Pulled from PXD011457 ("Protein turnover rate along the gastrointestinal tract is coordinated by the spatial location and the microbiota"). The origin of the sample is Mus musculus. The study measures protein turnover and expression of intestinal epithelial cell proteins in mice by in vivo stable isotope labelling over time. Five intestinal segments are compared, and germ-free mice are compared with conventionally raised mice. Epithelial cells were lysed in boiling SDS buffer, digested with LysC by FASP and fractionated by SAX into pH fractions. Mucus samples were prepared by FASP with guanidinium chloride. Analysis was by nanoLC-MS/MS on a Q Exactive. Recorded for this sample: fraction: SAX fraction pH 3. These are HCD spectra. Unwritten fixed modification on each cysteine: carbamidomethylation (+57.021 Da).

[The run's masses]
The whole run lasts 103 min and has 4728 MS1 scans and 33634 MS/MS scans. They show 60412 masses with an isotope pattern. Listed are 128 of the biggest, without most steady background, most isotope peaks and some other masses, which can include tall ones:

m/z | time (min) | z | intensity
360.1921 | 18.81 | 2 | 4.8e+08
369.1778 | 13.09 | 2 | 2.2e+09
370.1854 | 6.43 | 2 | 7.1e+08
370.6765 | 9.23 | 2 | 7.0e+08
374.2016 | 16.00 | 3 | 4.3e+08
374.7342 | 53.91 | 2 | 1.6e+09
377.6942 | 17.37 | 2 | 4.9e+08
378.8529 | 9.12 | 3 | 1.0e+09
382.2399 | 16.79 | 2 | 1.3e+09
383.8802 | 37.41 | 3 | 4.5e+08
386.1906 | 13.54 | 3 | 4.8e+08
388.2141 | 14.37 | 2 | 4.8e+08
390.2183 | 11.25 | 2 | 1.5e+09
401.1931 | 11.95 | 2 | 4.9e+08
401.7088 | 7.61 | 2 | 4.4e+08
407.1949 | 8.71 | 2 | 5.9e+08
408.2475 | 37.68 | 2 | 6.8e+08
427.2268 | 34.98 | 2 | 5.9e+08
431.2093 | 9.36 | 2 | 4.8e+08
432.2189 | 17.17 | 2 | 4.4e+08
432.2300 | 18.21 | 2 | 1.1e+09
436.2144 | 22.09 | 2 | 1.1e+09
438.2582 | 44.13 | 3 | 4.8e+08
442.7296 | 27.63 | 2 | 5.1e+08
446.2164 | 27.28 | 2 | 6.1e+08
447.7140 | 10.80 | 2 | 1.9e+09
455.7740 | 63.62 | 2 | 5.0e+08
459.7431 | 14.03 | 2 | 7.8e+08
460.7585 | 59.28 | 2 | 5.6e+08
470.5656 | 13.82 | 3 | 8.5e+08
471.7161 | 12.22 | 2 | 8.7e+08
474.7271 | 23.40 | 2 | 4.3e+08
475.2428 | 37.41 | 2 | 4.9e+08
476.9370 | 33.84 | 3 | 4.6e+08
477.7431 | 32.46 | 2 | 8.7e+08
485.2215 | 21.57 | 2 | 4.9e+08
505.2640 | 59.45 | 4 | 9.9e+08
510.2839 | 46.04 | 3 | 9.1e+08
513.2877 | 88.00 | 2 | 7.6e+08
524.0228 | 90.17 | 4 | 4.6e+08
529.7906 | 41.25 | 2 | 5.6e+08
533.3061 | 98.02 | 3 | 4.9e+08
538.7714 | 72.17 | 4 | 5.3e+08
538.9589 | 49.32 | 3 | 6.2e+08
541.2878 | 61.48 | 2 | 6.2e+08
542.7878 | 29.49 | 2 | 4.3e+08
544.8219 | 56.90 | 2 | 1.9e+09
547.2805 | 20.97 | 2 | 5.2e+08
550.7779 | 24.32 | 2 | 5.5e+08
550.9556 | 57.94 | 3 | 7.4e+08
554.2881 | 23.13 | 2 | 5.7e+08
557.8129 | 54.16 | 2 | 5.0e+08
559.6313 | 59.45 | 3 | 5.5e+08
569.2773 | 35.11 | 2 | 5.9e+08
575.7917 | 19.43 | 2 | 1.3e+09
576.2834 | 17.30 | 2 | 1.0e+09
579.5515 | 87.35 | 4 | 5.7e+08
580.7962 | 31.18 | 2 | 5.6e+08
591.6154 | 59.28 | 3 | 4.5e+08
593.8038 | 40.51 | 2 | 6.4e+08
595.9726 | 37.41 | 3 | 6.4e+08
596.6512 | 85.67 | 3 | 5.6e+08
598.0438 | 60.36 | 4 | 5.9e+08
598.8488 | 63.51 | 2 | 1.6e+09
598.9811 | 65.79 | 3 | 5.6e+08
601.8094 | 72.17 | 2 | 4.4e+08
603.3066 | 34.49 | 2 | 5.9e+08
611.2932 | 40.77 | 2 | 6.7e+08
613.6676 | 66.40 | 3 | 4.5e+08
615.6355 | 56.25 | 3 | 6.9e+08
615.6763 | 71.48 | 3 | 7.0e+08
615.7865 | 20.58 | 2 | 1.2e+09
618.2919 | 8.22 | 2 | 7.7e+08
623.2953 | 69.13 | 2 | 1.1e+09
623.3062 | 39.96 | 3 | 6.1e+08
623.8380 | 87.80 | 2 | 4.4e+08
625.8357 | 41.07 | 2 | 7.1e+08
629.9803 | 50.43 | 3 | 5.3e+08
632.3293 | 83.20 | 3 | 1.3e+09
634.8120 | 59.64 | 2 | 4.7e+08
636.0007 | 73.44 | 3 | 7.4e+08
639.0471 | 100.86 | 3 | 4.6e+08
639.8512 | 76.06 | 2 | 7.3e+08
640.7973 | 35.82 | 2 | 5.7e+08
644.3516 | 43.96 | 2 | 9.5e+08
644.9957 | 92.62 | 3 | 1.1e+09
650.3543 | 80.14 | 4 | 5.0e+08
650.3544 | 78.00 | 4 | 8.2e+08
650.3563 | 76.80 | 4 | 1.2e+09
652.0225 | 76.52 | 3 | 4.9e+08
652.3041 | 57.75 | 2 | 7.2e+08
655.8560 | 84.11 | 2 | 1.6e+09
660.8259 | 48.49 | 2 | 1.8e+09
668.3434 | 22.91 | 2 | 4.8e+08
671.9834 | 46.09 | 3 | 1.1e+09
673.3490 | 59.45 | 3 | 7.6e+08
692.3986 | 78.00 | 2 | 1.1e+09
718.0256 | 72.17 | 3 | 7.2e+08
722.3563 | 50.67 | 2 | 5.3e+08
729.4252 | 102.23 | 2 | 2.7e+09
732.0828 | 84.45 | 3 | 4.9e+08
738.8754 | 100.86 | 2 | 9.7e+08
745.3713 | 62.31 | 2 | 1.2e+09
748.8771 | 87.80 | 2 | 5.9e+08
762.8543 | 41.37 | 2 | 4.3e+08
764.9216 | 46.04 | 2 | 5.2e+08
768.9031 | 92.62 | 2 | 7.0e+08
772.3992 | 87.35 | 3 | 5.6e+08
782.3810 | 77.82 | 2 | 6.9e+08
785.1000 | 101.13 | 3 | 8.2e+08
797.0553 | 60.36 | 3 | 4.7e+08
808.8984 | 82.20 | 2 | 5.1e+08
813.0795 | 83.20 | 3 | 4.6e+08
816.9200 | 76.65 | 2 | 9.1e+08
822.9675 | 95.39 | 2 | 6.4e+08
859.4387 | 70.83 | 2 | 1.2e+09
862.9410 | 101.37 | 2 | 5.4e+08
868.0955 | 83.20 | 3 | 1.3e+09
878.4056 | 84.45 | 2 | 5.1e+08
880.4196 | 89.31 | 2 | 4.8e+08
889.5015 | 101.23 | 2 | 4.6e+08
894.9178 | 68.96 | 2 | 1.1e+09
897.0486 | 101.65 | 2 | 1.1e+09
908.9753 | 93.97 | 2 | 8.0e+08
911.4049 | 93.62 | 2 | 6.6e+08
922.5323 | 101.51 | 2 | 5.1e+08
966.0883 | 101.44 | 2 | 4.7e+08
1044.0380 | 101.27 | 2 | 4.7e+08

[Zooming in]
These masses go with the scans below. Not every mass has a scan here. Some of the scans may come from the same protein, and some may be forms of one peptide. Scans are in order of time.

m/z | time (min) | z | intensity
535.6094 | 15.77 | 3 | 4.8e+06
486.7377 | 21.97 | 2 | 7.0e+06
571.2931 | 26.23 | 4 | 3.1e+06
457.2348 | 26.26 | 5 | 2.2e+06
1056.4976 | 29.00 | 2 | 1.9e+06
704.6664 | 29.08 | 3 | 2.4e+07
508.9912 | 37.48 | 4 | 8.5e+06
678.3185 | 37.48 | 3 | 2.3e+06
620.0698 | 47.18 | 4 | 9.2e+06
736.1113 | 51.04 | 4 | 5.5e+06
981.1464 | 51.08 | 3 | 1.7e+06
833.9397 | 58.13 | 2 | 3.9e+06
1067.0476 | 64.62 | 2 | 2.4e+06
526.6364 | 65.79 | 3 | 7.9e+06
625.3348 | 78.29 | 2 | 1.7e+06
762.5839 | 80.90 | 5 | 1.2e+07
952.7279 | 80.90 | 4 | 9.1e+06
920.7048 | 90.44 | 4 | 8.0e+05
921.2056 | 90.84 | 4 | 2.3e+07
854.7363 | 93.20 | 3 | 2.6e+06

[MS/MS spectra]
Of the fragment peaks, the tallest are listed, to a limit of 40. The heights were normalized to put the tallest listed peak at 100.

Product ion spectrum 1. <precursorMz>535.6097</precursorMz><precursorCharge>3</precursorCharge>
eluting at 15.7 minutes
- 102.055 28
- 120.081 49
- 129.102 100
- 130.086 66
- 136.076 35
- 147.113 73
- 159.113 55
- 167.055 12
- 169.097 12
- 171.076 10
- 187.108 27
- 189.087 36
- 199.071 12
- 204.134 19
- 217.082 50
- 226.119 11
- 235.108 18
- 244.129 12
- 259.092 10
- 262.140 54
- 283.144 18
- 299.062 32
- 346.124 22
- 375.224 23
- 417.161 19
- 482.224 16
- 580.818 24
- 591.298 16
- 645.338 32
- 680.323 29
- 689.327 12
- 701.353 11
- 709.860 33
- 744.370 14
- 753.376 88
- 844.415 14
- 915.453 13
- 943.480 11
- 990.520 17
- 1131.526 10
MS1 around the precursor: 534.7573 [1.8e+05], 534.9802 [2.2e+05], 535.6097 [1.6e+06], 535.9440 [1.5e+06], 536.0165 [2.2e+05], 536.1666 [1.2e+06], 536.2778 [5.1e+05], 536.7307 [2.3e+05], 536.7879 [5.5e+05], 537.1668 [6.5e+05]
Proposed sequence: VSEEAVKRDSELDK (0.99)
Source protein: Protein phosphatase 1B (Ppm1b, P36993)
Peak assignments:
| m/z | ion |
|---|---|
| 102.055 | imm. E |
| 129.102 | y1-H2O+ |
| 130.086 | y1-NH3+ |
| 147.113 | y1+ |
| 159.113 | a2+ |
| 169.097 | b2-H2O+ |
| 187.108 | b2+ |
| 189.087 | internal SE-CO |
| 199.071 | internal SE-H2O |
| 217.082 | internal SE |
| 244.129 | y2-H2O+ |
| 259.092 | internal EE |
| 262.140 | y2+ |
| 346.124 | internal SEE |
| 375.224 | y3+ |
| 417.161 | internal SEEA |
| 580.818 | y10++ |
| 591.298 | y5+ |
| 645.338 | y11++ |
| 701.353 | y12-NH3++ |
| 709.860 | y12++ |
| 744.370 | y13-H2O++ |
| 753.376 | y13++ |
| 844.415 | y7-H2O+ |
| 990.520 | y8+ |

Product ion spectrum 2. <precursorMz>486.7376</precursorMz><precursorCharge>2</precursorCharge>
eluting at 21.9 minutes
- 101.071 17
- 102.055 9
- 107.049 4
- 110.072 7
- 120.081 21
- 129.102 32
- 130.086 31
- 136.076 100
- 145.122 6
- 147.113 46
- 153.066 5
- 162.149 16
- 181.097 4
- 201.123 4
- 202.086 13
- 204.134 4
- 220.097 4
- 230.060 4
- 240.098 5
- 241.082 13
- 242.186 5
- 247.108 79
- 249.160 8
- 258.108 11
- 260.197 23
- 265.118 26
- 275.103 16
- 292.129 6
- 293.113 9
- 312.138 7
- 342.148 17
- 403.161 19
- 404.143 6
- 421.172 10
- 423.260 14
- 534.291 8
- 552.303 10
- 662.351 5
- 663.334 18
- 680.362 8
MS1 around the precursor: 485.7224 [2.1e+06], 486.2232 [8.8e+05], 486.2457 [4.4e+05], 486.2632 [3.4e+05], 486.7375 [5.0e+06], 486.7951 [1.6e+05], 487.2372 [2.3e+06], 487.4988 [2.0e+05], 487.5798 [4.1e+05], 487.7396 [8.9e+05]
Proposed sequence: EYQEYLK (0.99)
Source protein: RNA guanine-N7 methyltransferase activating subunit (Ramac, Q9CQY2)
Peak assignments:
| m/z | ion |
|---|---|
| 101.071 | imm. Q |
| 102.055 | a1+ |
| 129.102 | y1-H2O+ |
| 130.086 | y1-NH3+ |
| 136.076 | imm. Y |
| 147.113 | y1+ |
| 240.098 | internal QE-H2O |
| 242.186 | y2-H2O+ |
| 258.108 | internal QE |
| 260.197 | y2+ |
| 265.118 | a2+ |
| 275.103 | b2-H2O+ |
| 292.129 | internal YQ |
| 293.113 | b2+ |
| 403.161 | b3-H2O+ |
| 404.143 | b3-NH3+ |
| 421.172 | b3+ |
| 423.260 | y3+ |
| 534.291 | y4-H2O+ |
| 552.303 | y4+ |
| 662.351 | y5-H2O+ |
| 663.334 | y5-NH3+ |
| 680.362 | y5+ |

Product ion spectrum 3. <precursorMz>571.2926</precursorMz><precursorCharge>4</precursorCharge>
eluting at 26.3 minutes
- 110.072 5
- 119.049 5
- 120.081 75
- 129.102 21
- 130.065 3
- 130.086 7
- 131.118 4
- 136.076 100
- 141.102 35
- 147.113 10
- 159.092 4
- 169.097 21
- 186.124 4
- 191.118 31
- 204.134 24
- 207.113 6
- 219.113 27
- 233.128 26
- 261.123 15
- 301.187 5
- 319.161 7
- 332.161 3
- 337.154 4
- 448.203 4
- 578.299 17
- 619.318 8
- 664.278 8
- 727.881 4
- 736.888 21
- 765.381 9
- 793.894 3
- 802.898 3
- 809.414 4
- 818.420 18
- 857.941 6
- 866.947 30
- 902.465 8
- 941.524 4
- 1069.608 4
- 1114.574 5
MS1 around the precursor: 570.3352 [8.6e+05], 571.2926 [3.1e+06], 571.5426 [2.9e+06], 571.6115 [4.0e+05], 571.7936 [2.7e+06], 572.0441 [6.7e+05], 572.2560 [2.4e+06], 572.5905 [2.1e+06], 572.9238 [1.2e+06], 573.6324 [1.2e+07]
Proposed sequence: FAYPAPYTTRPPKKSEEDGK (0.99)
Source protein: 55 kDa erythrocyte membrane protein (Mpp1, P70290)
Peak assignments:
| m/z | ion |
|---|---|
| 120.081 | imm. F |
| 129.102 | y1-H2O+ |
| 130.086 | y1-NH3+ |
| 136.076 | imm. Y |
| 141.102 | internal PA-CO |
| 147.113 | y1+ |
| 169.097 | internal PA |
| 186.124 | y2-H2O+ |
| 191.118 | a2+ |
| 204.134 | y2+ |
| 219.113 | b2+ |
| 233.128 | internal YP-CO |
| 261.123 | internal YP |
| 319.161 | y3+ |
| 332.161 | internal AYP |
| 448.203 | y4+ |
| 578.299 | y15+++ |
| 619.318 | internal PYTTR |
| 664.278 | y6+ |
| 727.881 | y13-H2O++ |
| 736.888 | y13++ |
| 809.414 | y14-H2O++ |
| 818.420 | y14++ |
| 857.941 | y15-H2O++ |
| 866.947 | y15++ |
| 902.465 | y16++ |
| 1114.574 | y10+ |

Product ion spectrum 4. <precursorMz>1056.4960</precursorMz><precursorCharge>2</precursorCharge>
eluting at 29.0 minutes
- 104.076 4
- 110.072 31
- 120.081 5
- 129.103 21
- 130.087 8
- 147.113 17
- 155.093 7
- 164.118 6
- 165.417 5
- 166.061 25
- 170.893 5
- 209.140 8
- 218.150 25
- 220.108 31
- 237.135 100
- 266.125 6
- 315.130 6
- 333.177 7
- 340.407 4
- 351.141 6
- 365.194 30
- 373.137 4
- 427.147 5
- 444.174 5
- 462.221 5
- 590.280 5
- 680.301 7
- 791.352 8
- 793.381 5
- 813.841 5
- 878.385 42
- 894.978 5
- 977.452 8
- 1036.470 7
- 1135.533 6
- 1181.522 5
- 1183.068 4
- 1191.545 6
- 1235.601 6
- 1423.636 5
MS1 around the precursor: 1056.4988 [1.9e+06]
Proposed sequence: VHQGEELQDVVSSNQEDAK (0.99)
Source protein: Solute carrier family 26 member 6 (Slc26a6, Q8CIW6)
Peak assignments:
| m/z | ion |
|---|---|
| 110.072 | imm. H |
| 129.103 | y1-H2O+ |
| 130.087 | y1-NH3+ |
| 147.113 | y1+ |
| 209.140 | a2+ |
| 218.150 | y2+ |
| 237.135 | b2+ |
| 266.125 | internal HQ |
| 315.130 | internal QGE |
| 333.177 | y3+ |
| 365.194 | b3+ |
| 373.137 | internal QED |
| 444.174 | internal QGEE |
| 462.221 | y4+ |
| 590.280 | y5+ |
| 680.301 | b6+ |
| 791.352 | y7+ |
| 793.381 | b7+ |
| 878.385 | y8+ |
| 977.452 | y9+ |
| 1036.470 | b9+ |
| 1135.533 | b10+ |
| 1191.545 | y11+ |

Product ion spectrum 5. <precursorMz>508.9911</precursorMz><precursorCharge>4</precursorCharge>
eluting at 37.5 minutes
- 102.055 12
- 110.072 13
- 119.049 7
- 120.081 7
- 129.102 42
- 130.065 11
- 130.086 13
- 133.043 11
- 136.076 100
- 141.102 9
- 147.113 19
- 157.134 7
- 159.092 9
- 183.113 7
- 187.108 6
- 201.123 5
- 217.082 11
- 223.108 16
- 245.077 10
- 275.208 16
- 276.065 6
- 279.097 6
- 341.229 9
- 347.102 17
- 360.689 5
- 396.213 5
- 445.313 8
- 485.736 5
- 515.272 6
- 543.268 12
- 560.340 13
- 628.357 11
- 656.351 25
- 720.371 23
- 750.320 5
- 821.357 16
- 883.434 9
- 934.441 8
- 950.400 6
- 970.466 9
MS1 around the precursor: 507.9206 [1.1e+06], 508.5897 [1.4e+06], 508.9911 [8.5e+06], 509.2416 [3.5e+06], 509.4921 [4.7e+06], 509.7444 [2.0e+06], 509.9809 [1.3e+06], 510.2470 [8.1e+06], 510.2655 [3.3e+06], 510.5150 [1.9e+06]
Proposed sequence: LARWEYDESYCDAVKK (0.99)
Source protein: Glycosaminoglycan xylosylkinase (Fam20b, Q8VCS3)
Peak assignments:
| m/z | ion |
|---|---|
| 102.055 | imm. E |
| 129.102 | y1-H2O+ |
| 130.086 | y1-NH3+ |
| 133.043 | imm. C(cam) |
| 136.076 | imm. Y |
| 147.113 | y1+ |
| 157.134 | a2+ |
| 159.092 | imm. W |
| 217.082 | internal ES |
| 245.077 | internal DE |
| 275.208 | y2+ |
| 276.065 | internal CD |
| 279.097 | internal YD |
| 341.229 | b3+ |
| 347.102 | internal CDA |
| 360.689 | y6++ |
| 445.313 | y4+ |
| 485.736 | y8++ |
| 543.268 | internal ARWE |
| 560.340 | y5+ |
| 628.357 | a5+ |
| 656.351 | b5+ |
| 720.371 | y6+ |
| 883.434 | y7+ |
| 934.441 | b7+ |
| 970.466 | y8+ |

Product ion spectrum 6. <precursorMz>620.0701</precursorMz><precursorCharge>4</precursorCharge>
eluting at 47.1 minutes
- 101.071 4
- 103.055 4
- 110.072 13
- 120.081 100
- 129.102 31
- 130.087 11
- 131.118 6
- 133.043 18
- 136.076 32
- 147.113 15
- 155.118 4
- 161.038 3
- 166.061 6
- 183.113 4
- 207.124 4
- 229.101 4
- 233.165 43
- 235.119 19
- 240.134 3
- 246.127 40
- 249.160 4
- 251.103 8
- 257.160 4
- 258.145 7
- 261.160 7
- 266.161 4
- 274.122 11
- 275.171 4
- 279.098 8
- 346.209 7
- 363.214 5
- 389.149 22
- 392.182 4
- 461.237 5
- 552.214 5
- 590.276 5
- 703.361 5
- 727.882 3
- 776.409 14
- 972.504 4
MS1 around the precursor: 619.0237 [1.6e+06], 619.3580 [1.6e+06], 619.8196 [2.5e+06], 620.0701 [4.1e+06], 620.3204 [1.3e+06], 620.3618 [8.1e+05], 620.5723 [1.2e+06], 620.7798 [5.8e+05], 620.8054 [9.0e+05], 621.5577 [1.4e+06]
Proposed sequence: FLCLDYIPHKKQETIEDAQK via the M+1 peak (0.90)
Source protein: Caspase-8 (Casp8, O89110)
Peak assignments:
| m/z | ion |
|---|---|
| 101.071 | imm. Q |
| 110.072 | imm. H |
| 120.081 | imm. F |
| 129.102 | y1-H2O+ |
| 130.087 | y1-NH3+ |
| 133.043 | imm. C(cam) |
| 136.076 | imm. Y |
| 147.113 | y1+ |
| 207.124 | internal PH-CO |
| 233.165 | a2+ |
| 235.119 | internal PH |
| 246.127 | internal LC-CO |
| 251.103 | internal DY-CO |
| 257.160 | y2-H2O+ |
| 258.145 | y2-NH3+ |
| 261.160 | b2+ |
| 266.161 | internal HK |
| 274.122 | internal LC |
| 275.171 | y2+ |
| 279.098 | internal DY |
| 346.209 | y3+ |
| 363.214 | internal PHK |
| 389.149 | internal CLD |
| 392.182 | internal LDY |
| 461.237 | y4+ |
| 552.214 | internal CLDY |
| 590.276 | y5+ |
| 703.361 | y6+ |
| 727.882 | y12++ |
| 776.409 | y13++ |

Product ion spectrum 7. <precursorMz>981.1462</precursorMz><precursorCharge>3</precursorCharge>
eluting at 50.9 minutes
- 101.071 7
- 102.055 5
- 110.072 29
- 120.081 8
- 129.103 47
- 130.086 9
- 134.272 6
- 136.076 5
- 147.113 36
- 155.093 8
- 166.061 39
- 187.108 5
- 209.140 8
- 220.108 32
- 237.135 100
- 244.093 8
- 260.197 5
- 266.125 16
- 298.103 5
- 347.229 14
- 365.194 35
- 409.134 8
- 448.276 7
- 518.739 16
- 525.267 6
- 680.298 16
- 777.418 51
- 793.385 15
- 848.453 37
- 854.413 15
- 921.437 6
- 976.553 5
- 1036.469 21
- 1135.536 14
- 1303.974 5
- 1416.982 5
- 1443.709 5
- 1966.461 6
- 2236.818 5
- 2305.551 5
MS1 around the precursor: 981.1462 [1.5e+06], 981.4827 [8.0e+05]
Relative to scan 4, this peptide measures about 829.44 Da heavier. Recurring here: that scan's b2+, b3+, b6+, b7+, b9+, b10+ and y1+.
Proposed sequence: VHQGEELQDVVSSNQEDAKAPTMTSLK (0.99)
Source protein: Solute carrier family 26 member 6 (Slc26a6, Q8CIW6)
Peak assignments:
| m/z | ion |
|---|---|
| 101.071 | imm. Q |
| 102.055 | imm. E |
| 110.072 | imm. H |
| 129.103 | y1-H2O+ |
| 130.086 | y1-NH3+ |
| 147.113 | y1+ |
| 187.108 | internal VS |
| 209.140 | a2+ |
| 237.135 | b2+ |
| 244.093 | internal QD |
| 260.197 | y2+ |
| 266.125 | internal HQ |
| 347.229 | y3+ |
| 365.194 | b3+ |
| 448.276 | y4+ |
| 518.739 | b9++ |
| 680.298 | b6+ |
| 777.418 | y7+ |
| 793.385 | b7+ |
| 848.453 | y8+ |
| 854.413 | y16++ |
| 921.437 | b8+ |
| 976.553 | y9+ |
| 1036.469 | b9+ |
| 1135.536 | b10+ |

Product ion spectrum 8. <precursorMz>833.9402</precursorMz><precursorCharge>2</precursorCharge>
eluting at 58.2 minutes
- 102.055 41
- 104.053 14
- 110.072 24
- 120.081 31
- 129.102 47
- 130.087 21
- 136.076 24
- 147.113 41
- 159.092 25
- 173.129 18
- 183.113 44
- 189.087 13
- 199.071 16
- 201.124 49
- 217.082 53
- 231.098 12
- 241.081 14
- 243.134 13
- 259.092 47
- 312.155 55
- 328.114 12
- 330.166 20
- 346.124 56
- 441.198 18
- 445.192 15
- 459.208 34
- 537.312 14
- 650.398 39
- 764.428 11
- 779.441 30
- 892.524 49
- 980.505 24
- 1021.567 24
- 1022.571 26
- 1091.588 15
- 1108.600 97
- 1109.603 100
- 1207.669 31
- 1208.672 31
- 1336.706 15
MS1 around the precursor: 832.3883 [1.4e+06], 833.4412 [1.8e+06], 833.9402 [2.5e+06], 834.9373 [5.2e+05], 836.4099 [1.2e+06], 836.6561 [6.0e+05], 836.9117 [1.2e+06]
Proposed sequence: LSEEVSELELRSFK via the M+1 peak (0.99)
Source protein: Caspase-8 (Casp8, O89110)
Peak assignments:
| m/z | ion |
|---|---|
| 102.055 | imm. E |
| 120.081 | imm. F |
| 129.102 | y1-H2O+ |
| 130.087 | y1-NH3+ |
| 147.113 | y1+ |
| 173.129 | a2+ |
| 183.113 | b2-H2O+ |
| 189.087 | internal SE-CO |
| 199.071 | internal SE-H2O |
| 201.124 | b2+ |
| 217.082 | internal SE |
| 231.098 | internal EE-CO |
| 241.081 | internal EE-H2O |
| 243.134 | internal EL |
| 259.092 | internal EE |
| 312.155 | b3-H2O+ |
| 328.114 | internal SEE-H2O |
| 330.166 | b3+ |
| 346.124 | internal SEE |
| 441.198 | b4-H2O+ |
| 445.192 | internal SEEV |
| 459.208 | b4+ |
| 537.312 | y4+ |
| 650.398 | y5+ |
| 779.441 | y6+ |
| 892.524 | y7+ |
| 1021.567 | y8+ |
| 1022.571 | y8+ isotope |
| 1108.600 | y9+ |
| 1109.603 | y9+ isotope |
| 1207.669 | y10+ |
| 1208.672 | y10+ isotope |
| 1336.706 | y11+ |

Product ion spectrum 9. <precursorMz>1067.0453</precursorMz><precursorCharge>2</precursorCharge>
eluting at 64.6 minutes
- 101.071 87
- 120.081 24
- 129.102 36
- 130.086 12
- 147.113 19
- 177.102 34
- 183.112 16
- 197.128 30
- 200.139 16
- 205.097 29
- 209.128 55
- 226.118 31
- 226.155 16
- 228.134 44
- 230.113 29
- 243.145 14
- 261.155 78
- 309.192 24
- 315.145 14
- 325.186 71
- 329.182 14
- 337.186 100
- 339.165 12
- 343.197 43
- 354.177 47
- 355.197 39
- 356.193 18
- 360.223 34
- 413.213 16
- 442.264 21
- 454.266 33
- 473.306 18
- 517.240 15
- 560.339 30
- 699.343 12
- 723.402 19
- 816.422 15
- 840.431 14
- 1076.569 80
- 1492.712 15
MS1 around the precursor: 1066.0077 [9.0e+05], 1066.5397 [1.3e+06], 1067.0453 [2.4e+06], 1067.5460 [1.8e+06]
Proposed sequence: FLVLSFCLAQYSKWENK (0.60)
Source protein: Uncharacterized protein (Hoxa3, Q8BQ49), if the peptide is right
Peak assignments:
| m/z | ion |
|---|---|
| 101.071 | imm. Q |
| 120.081 | imm. F |
| 129.102 | y1-H2O+ |
| 130.086 | y1-NH3+ |
| 147.113 | y1+ |
| 243.145 | b2-H2O+ |
| 261.155 | b2+ |
| 360.223 | b3+ |
| 473.306 | b4+ |
| 560.339 | b5+ |

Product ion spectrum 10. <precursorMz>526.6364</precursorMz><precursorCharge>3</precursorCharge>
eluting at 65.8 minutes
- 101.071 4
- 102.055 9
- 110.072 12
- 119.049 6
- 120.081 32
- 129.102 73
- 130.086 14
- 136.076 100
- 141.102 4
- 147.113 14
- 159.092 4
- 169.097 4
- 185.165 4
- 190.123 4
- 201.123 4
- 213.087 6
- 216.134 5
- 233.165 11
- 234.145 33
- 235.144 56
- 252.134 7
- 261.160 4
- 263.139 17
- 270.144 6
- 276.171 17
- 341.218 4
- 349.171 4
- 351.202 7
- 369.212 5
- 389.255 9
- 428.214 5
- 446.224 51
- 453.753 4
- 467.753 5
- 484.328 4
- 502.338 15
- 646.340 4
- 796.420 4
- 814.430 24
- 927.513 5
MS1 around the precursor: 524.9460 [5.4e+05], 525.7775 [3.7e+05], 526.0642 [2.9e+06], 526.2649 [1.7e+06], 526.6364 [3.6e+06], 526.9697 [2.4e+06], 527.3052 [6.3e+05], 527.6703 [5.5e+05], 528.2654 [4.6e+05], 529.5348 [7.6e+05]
Proposed sequence: YVIFKIPATVPDSK (0.99)
Source protein: Beta,beta-carotene 15,15'-dioxygenase (Bco1, Q9JJS6)
Peak assignments:
| m/z | ion |
|---|---|
| 120.081 | imm. F |
| 129.102 | y1-H2O+ |
| 130.086 | y1-NH3+ |
| 136.076 | imm. Y |
| 141.102 | internal PA-CO |
| 147.113 | y1+ |
| 169.097 | internal PA |
| 201.123 | internal TV |
| 213.087 | internal PD |
| 216.134 | y2-H2O+ |
| 233.165 | internal IF-CO |
| 234.145 | y2+ |
| 235.144 | a2+ |
| 252.134 | internal PAT-H2O |
| 261.160 | internal IF |
| 263.139 | b2+ |
| 270.144 | internal PAT |
| 276.171 | internal FK |
| 349.171 | y3+ |
| 369.212 | internal PATV |
| 389.255 | internal IFK |
| 428.214 | y4-H2O+ |
| 446.224 | y4+ |
| 502.338 | internal IFKI |
| 646.340 | y6+ |
| 796.420 | y8-H2O+ |
| 814.430 | y8+ |
| 927.513 | y9+ |

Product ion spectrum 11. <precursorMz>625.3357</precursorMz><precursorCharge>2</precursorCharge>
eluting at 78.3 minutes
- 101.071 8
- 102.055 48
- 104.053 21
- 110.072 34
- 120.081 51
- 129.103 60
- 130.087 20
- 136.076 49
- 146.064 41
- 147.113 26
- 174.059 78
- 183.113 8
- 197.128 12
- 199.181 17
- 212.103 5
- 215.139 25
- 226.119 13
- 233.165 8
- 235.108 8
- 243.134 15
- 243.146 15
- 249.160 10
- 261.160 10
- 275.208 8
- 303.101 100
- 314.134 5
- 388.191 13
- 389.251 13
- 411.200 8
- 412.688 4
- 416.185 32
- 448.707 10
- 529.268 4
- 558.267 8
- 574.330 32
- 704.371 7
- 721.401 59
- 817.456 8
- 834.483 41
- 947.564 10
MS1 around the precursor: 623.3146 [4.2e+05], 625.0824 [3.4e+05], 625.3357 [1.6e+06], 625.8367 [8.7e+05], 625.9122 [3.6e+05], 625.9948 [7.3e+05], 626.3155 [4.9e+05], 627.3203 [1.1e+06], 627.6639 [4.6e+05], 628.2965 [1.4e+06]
Proposed sequence: [Acetyl]-MEIIFGQNKK (0.99)
Source protein: Beta,beta-carotene 15,15'-dioxygenase (Bco1, Q9JJS6)
Peak assignments:
| m/z | ion |
|---|---|
| 101.071 | imm. Q |
| 102.055 | imm. E |
| 104.053 | imm. M |
| 120.081 | imm. F |
| 129.103 | y1-H2O+ |
| 130.087 | y1-NH3+ |
| 146.064 | a1+ |
| 147.113 | y1+ |
| 174.059 | b1+ |
| 215.139 | internal EI-CO |
| 233.165 | internal IF-CO |
| 243.134 | internal EI |
| 243.146 | internal NK |
| 261.160 | internal IF |
| 275.208 | y2+ |
| 303.101 | b2+ |
| 388.191 | a3+ |
| 389.251 | y3+ |
| 416.185 | b3+ |
| 529.268 | b4+ |
| 574.330 | y5+ |
| 704.371 | y6-NH3+ |
| 721.401 | y6+ |
| 817.456 | y7-NH3+ |
| 834.483 | y7+ |
| 947.564 | y8+ |

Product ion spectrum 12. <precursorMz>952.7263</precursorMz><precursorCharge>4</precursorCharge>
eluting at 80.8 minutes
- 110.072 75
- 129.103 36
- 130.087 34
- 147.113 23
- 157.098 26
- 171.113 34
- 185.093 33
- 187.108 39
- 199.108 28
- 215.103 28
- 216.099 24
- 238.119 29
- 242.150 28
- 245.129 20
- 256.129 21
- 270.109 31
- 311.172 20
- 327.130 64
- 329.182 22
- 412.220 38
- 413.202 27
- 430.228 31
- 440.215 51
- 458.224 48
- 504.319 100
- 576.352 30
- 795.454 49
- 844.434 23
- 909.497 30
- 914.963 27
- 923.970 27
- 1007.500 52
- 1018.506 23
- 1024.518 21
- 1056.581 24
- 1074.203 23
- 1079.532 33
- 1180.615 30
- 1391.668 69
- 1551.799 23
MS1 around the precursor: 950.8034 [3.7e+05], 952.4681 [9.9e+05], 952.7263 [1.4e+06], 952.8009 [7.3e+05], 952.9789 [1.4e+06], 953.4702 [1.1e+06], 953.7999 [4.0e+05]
Proposed sequence: ESAGLIPSPELQEWRVASVAHSAPSEAPSCSPFGKK via the M+1 peak (0.60)
Source protein: 55 kDa erythrocyte membrane protein (Mpp1, P70290), if the peptide is right
Peak assignments:
| m/z | ion |
|---|---|
| 110.072 | imm. H |
| 129.103 | y1-H2O+ |
| 130.087 | y1-NH3+ |
| 147.113 | y1+ |
| 216.099 | internal SAG |
| 238.119 | internal SAP-H2O |
| 242.150 | internal AGL |
| 256.129 | internal SAP |
| 270.109 | b3-H2O+ |
| 327.130 | b4-H2O+ |
| 329.182 | internal SAGL |
| 430.228 | a5+ |
| 440.215 | b5-H2O+ |
| 458.224 | b5+ |
| 576.352 | y5+ |
| 923.970 | b17-NH3++ |
| 1007.500 | y9+ |
| 1079.532 | y30+++ |
| 1391.668 | y13+ |

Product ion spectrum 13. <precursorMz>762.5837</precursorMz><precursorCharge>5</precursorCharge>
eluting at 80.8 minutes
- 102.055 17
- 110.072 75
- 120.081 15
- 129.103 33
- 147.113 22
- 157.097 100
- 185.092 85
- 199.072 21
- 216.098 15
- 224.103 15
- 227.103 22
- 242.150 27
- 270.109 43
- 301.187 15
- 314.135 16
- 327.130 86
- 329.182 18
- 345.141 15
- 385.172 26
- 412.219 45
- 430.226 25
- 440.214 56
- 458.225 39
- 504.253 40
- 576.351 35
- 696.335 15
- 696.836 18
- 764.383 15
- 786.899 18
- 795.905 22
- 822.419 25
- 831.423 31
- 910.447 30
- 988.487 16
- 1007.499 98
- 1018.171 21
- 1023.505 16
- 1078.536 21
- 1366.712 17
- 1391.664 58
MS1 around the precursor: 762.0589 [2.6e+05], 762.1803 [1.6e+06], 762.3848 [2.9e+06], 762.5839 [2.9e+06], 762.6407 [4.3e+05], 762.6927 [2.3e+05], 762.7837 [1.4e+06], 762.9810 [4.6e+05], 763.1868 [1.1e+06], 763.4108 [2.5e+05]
Proposed sequence: ESAGLIPSPELQEWRVASVAHSAPSEAPSCSPFGKK via the M+2 peak (0.90)
Source protein: 55 kDa erythrocyte membrane protein (Mpp1, P70290)
Peak assignments:
| m/z | ion |
|---|---|
| 102.055 | a1+ |
| 110.072 | imm. H |
| 120.081 | imm. F |
| 129.103 | y1-H2O+ |
| 147.113 | y1+ |
| 157.097 | internal PS-CO |
| 185.092 | internal PS |
| 199.072 | b2-H2O+ |
| 216.098 | internal SAG |
| 227.103 | internal PE |
| 242.150 | internal LQ |
| 270.109 | b3-H2O+ |
| 314.135 | internal SPE |
| 327.130 | b4-H2O+ |
| 329.182 | internal SAGL |
| 345.141 | b4+ |
| 385.172 | internal APSE |
| 440.214 | b5-H2O+ |
| 458.225 | b5+ |
| 504.253 | y9++ |
| 576.351 | y5+ |
| 696.335 | y13++ |
| 696.836 | y13++ isotope |
| 910.447 | y8+ |
| 1007.499 | y9+ |
| 1018.171 | y28+++ |
| 1078.536 | y10+ |
| 1391.664 | y13+ |

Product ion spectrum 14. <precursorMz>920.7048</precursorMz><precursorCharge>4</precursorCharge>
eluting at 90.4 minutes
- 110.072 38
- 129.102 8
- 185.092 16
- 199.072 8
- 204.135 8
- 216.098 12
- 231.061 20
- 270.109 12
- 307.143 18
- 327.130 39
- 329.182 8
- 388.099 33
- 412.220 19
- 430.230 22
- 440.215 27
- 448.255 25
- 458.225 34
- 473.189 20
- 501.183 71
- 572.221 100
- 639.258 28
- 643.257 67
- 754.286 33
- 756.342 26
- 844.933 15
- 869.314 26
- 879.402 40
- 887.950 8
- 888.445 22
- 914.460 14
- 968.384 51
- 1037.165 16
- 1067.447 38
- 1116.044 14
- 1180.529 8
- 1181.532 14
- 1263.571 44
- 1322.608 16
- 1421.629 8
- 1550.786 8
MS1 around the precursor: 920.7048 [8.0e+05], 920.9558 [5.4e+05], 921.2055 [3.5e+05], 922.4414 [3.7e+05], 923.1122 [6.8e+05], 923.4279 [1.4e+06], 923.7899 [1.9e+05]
Proposed sequence: ESAGLIPSPELQEWRVASVAHSAPSEAPSCSPFGK via the M+1 peak (0.60)
Source protein: 55 kDa erythrocyte membrane protein (Mpp1, P70290), if the peptide is right
Peak assignments:
| m/z | ion |
|---|---|
| 110.072 | imm. H |
| 129.102 | y1-H2O+ |
| 199.072 | b2-H2O+ |
| 204.135 | y2+ |
| 216.098 | internal SAG |
| 270.109 | b3-H2O+ |
| 327.130 | b4-H2O+ |
| 329.182 | internal SAGL |
| 430.230 | a5+ |
| 440.215 | b5-H2O+ |
| 448.255 | y4+ |
| 458.225 | b5+ |
| 879.402 | y8+ |
| 888.445 | b16-NH3++ |
| 1263.571 | y12+ |
| 1421.629 | y14+ |

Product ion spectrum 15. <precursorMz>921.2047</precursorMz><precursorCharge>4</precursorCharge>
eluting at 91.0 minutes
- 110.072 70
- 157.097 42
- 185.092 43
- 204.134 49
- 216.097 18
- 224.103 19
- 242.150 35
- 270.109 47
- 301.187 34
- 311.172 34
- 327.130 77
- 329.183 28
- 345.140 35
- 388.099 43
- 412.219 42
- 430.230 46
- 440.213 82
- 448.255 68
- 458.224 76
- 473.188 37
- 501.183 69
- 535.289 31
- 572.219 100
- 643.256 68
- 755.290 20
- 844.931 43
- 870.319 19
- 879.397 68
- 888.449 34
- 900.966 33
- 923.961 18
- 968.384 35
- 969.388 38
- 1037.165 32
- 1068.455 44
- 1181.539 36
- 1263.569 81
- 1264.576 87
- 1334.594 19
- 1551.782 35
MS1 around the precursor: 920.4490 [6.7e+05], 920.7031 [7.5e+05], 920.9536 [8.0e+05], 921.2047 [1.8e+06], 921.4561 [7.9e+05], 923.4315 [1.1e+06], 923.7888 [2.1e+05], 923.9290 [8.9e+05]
Proposed sequence: ESAGLIPSPELQEWRVASVAHSAPSEAPSCSPFGK via the M+3 peak (0.60)
Source protein: 55 kDa erythrocyte membrane protein (Mpp1, P70290), if the peptide is right
Peak assignments:
| m/z | ion |
|---|---|
| 110.072 | imm. H |
| 157.097 | internal PS-CO |
| 185.092 | internal PS |
| 204.134 | y2+ |
| 216.097 | internal SAG |
| 242.150 | internal LQ |
| 270.109 | b3-H2O+ |
| 327.130 | b4-H2O+ |
| 329.183 | internal SAGL |
| 345.140 | b4+ |
| 430.230 | a5+ |
| 448.255 | y4+ |
| 458.224 | b5+ |
| 535.289 | y5+ |
| 879.397 | y8+ |
| 888.449 | b16-NH3++ |
| 923.961 | b17-NH3++ |
| 1263.569 | y12+ |
| 1264.576 | y12+ isotope |
| 1334.594 | y13+ |

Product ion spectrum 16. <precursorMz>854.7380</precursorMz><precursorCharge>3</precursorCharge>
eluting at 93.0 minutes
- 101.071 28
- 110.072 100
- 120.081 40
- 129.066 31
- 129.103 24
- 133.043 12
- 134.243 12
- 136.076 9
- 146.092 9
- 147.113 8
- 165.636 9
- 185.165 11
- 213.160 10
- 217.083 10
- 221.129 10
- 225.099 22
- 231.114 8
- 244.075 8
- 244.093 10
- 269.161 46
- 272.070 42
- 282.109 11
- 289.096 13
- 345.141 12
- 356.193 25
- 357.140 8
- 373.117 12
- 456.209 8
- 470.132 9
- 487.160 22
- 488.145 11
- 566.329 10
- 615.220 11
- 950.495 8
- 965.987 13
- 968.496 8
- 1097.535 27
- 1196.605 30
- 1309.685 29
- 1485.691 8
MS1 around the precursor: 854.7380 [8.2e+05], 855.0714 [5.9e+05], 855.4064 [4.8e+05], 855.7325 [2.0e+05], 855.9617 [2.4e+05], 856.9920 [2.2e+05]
Proposed sequence: QCTDQFGTDTVLVEDRMPLSHL (0.90)
Source protein: Glycosaminoglycan xylosylkinase (Fam20b, Q8VCS3)
Peak assignments:
| m/z | ion |
|---|---|
| 101.071 | a1+ |
| 110.072 | imm. H |
| 120.081 | imm. F |
| 133.043 | imm. C(cam) |
| 185.165 | internal VL-CO |
| 213.160 | internal VL |
| 217.083 | internal TD |
| 225.099 | internal SH |
| 244.093 | internal DQ |
| 269.161 | y2+ |
| 272.070 | b2-NH3+ |
| 289.096 | b2+ |
| 345.141 | internal TDQ |
| 356.193 | y3+ |
| 373.117 | b3-NH3+ |
| 487.160 | b4-H2O+ |
| 488.145 | b4-NH3+ |
| 566.329 | y5+ |
| 615.220 | b5-H2O+ |
| 950.495 | y8-H2O+ |
| 968.496 | y8+ |
| 1097.535 | y9+ |
| 1196.605 | y10+ |
| 1309.685 | y11+ |

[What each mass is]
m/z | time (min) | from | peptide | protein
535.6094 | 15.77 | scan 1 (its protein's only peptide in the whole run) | VSEEAVKRDSELDK | Ppm1b (rests on one peptide)
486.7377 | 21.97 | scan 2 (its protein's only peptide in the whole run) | EYQEYLK | Ramac (rests on one peptide)
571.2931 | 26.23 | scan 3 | FAYPAPYTTRPPKKSEEDGK | Mpp1
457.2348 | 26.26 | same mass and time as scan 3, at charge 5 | FAYPAPYTTRPPKKSEEDGK | Mpp1
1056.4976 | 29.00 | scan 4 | VHQGEELQDVVSSNQEDAK | Slc26a6
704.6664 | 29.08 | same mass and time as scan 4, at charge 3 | VHQGEELQDVVSSNQEDAK | Slc26a6
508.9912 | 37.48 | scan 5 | LARWEYDESYCDAVKK | Fam20b
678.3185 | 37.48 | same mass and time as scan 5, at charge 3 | LARWEYDESYCDAVKK | Fam20b
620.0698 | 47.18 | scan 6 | FLCLDYIPHKKQETIEDAQK via the M+1 peak | Casp8
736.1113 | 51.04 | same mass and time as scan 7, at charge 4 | VHQGEELQDVVSSNQEDAKAPTMTSLK | Slc26a6
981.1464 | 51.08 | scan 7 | VHQGEELQDVVSSNQEDAKAPTMTSLK | Slc26a6
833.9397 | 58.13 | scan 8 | LSEEVSELELRSFK via the M+1 peak | Casp8
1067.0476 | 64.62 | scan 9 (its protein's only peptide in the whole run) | FLVLSFCLAQYSKWENK (uncertain) | Hoxa3, if the peptide is right (rests on one peptide)
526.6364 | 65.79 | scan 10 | YVIFKIPATVPDSK | Bco1
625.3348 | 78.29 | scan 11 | [Acetyl]-MEIIFGQNKK | Bco1
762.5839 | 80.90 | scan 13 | ESAGLIPSPELQEWRVASVAHSAPSEAPSCSPFGKK via the M+2 peak | Mpp1
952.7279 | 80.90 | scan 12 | ESAGLIPSPELQEWRVASVAHSAPSEAPSCSPFGKK via the M+1 peak (uncertain) | Mpp1, if the peptide is right
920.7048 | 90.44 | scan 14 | ESAGLIPSPELQEWRVASVAHSAPSEAPSCSPFGK via the M+1 peak (uncertain) | Mpp1, if the peptide is right
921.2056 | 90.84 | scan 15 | ESAGLIPSPELQEWRVASVAHSAPSEAPSCSPFGK via the M+3 peak (uncertain) | Mpp1, if the peptide is right
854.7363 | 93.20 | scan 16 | QCTDQFGTDTVLVEDRMPLSHL | Fam20b

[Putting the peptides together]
- Scans 3 and 13: 2 peptides of 55 kDa erythrocyte membrane protein (Mpp1, P70290). These scans cover residues 213-248 and 310-329 of its 466 residues. Scans 12, 14 and 15 may belong here too.
- Scans 4 and 7: 2 peptides of Solute carrier family 26 member 6 (Slc26a6, Q8CIW6). These scans cover residues 632-658 of its 758 residues.
- Scans 5 and 16: 2 peptides of Glycosaminoglycan xylosylkinase (Fam20b, Q8VCS3). These scans cover residues 247-262 and 388-409 of its 409 residues.
- Scans 6 and 8: 2 peptides of Caspase-8 (Casp8, O89110). These scans cover residues 24-43 and 108-121 of its 480 residues.
- Scans 10 and 11: 2 peptides of Beta,beta-carotene 15,15'-dioxygenase (Bco1, Q9JJS6). These scans cover residues 1-10 and 196-209 of its 566 residues.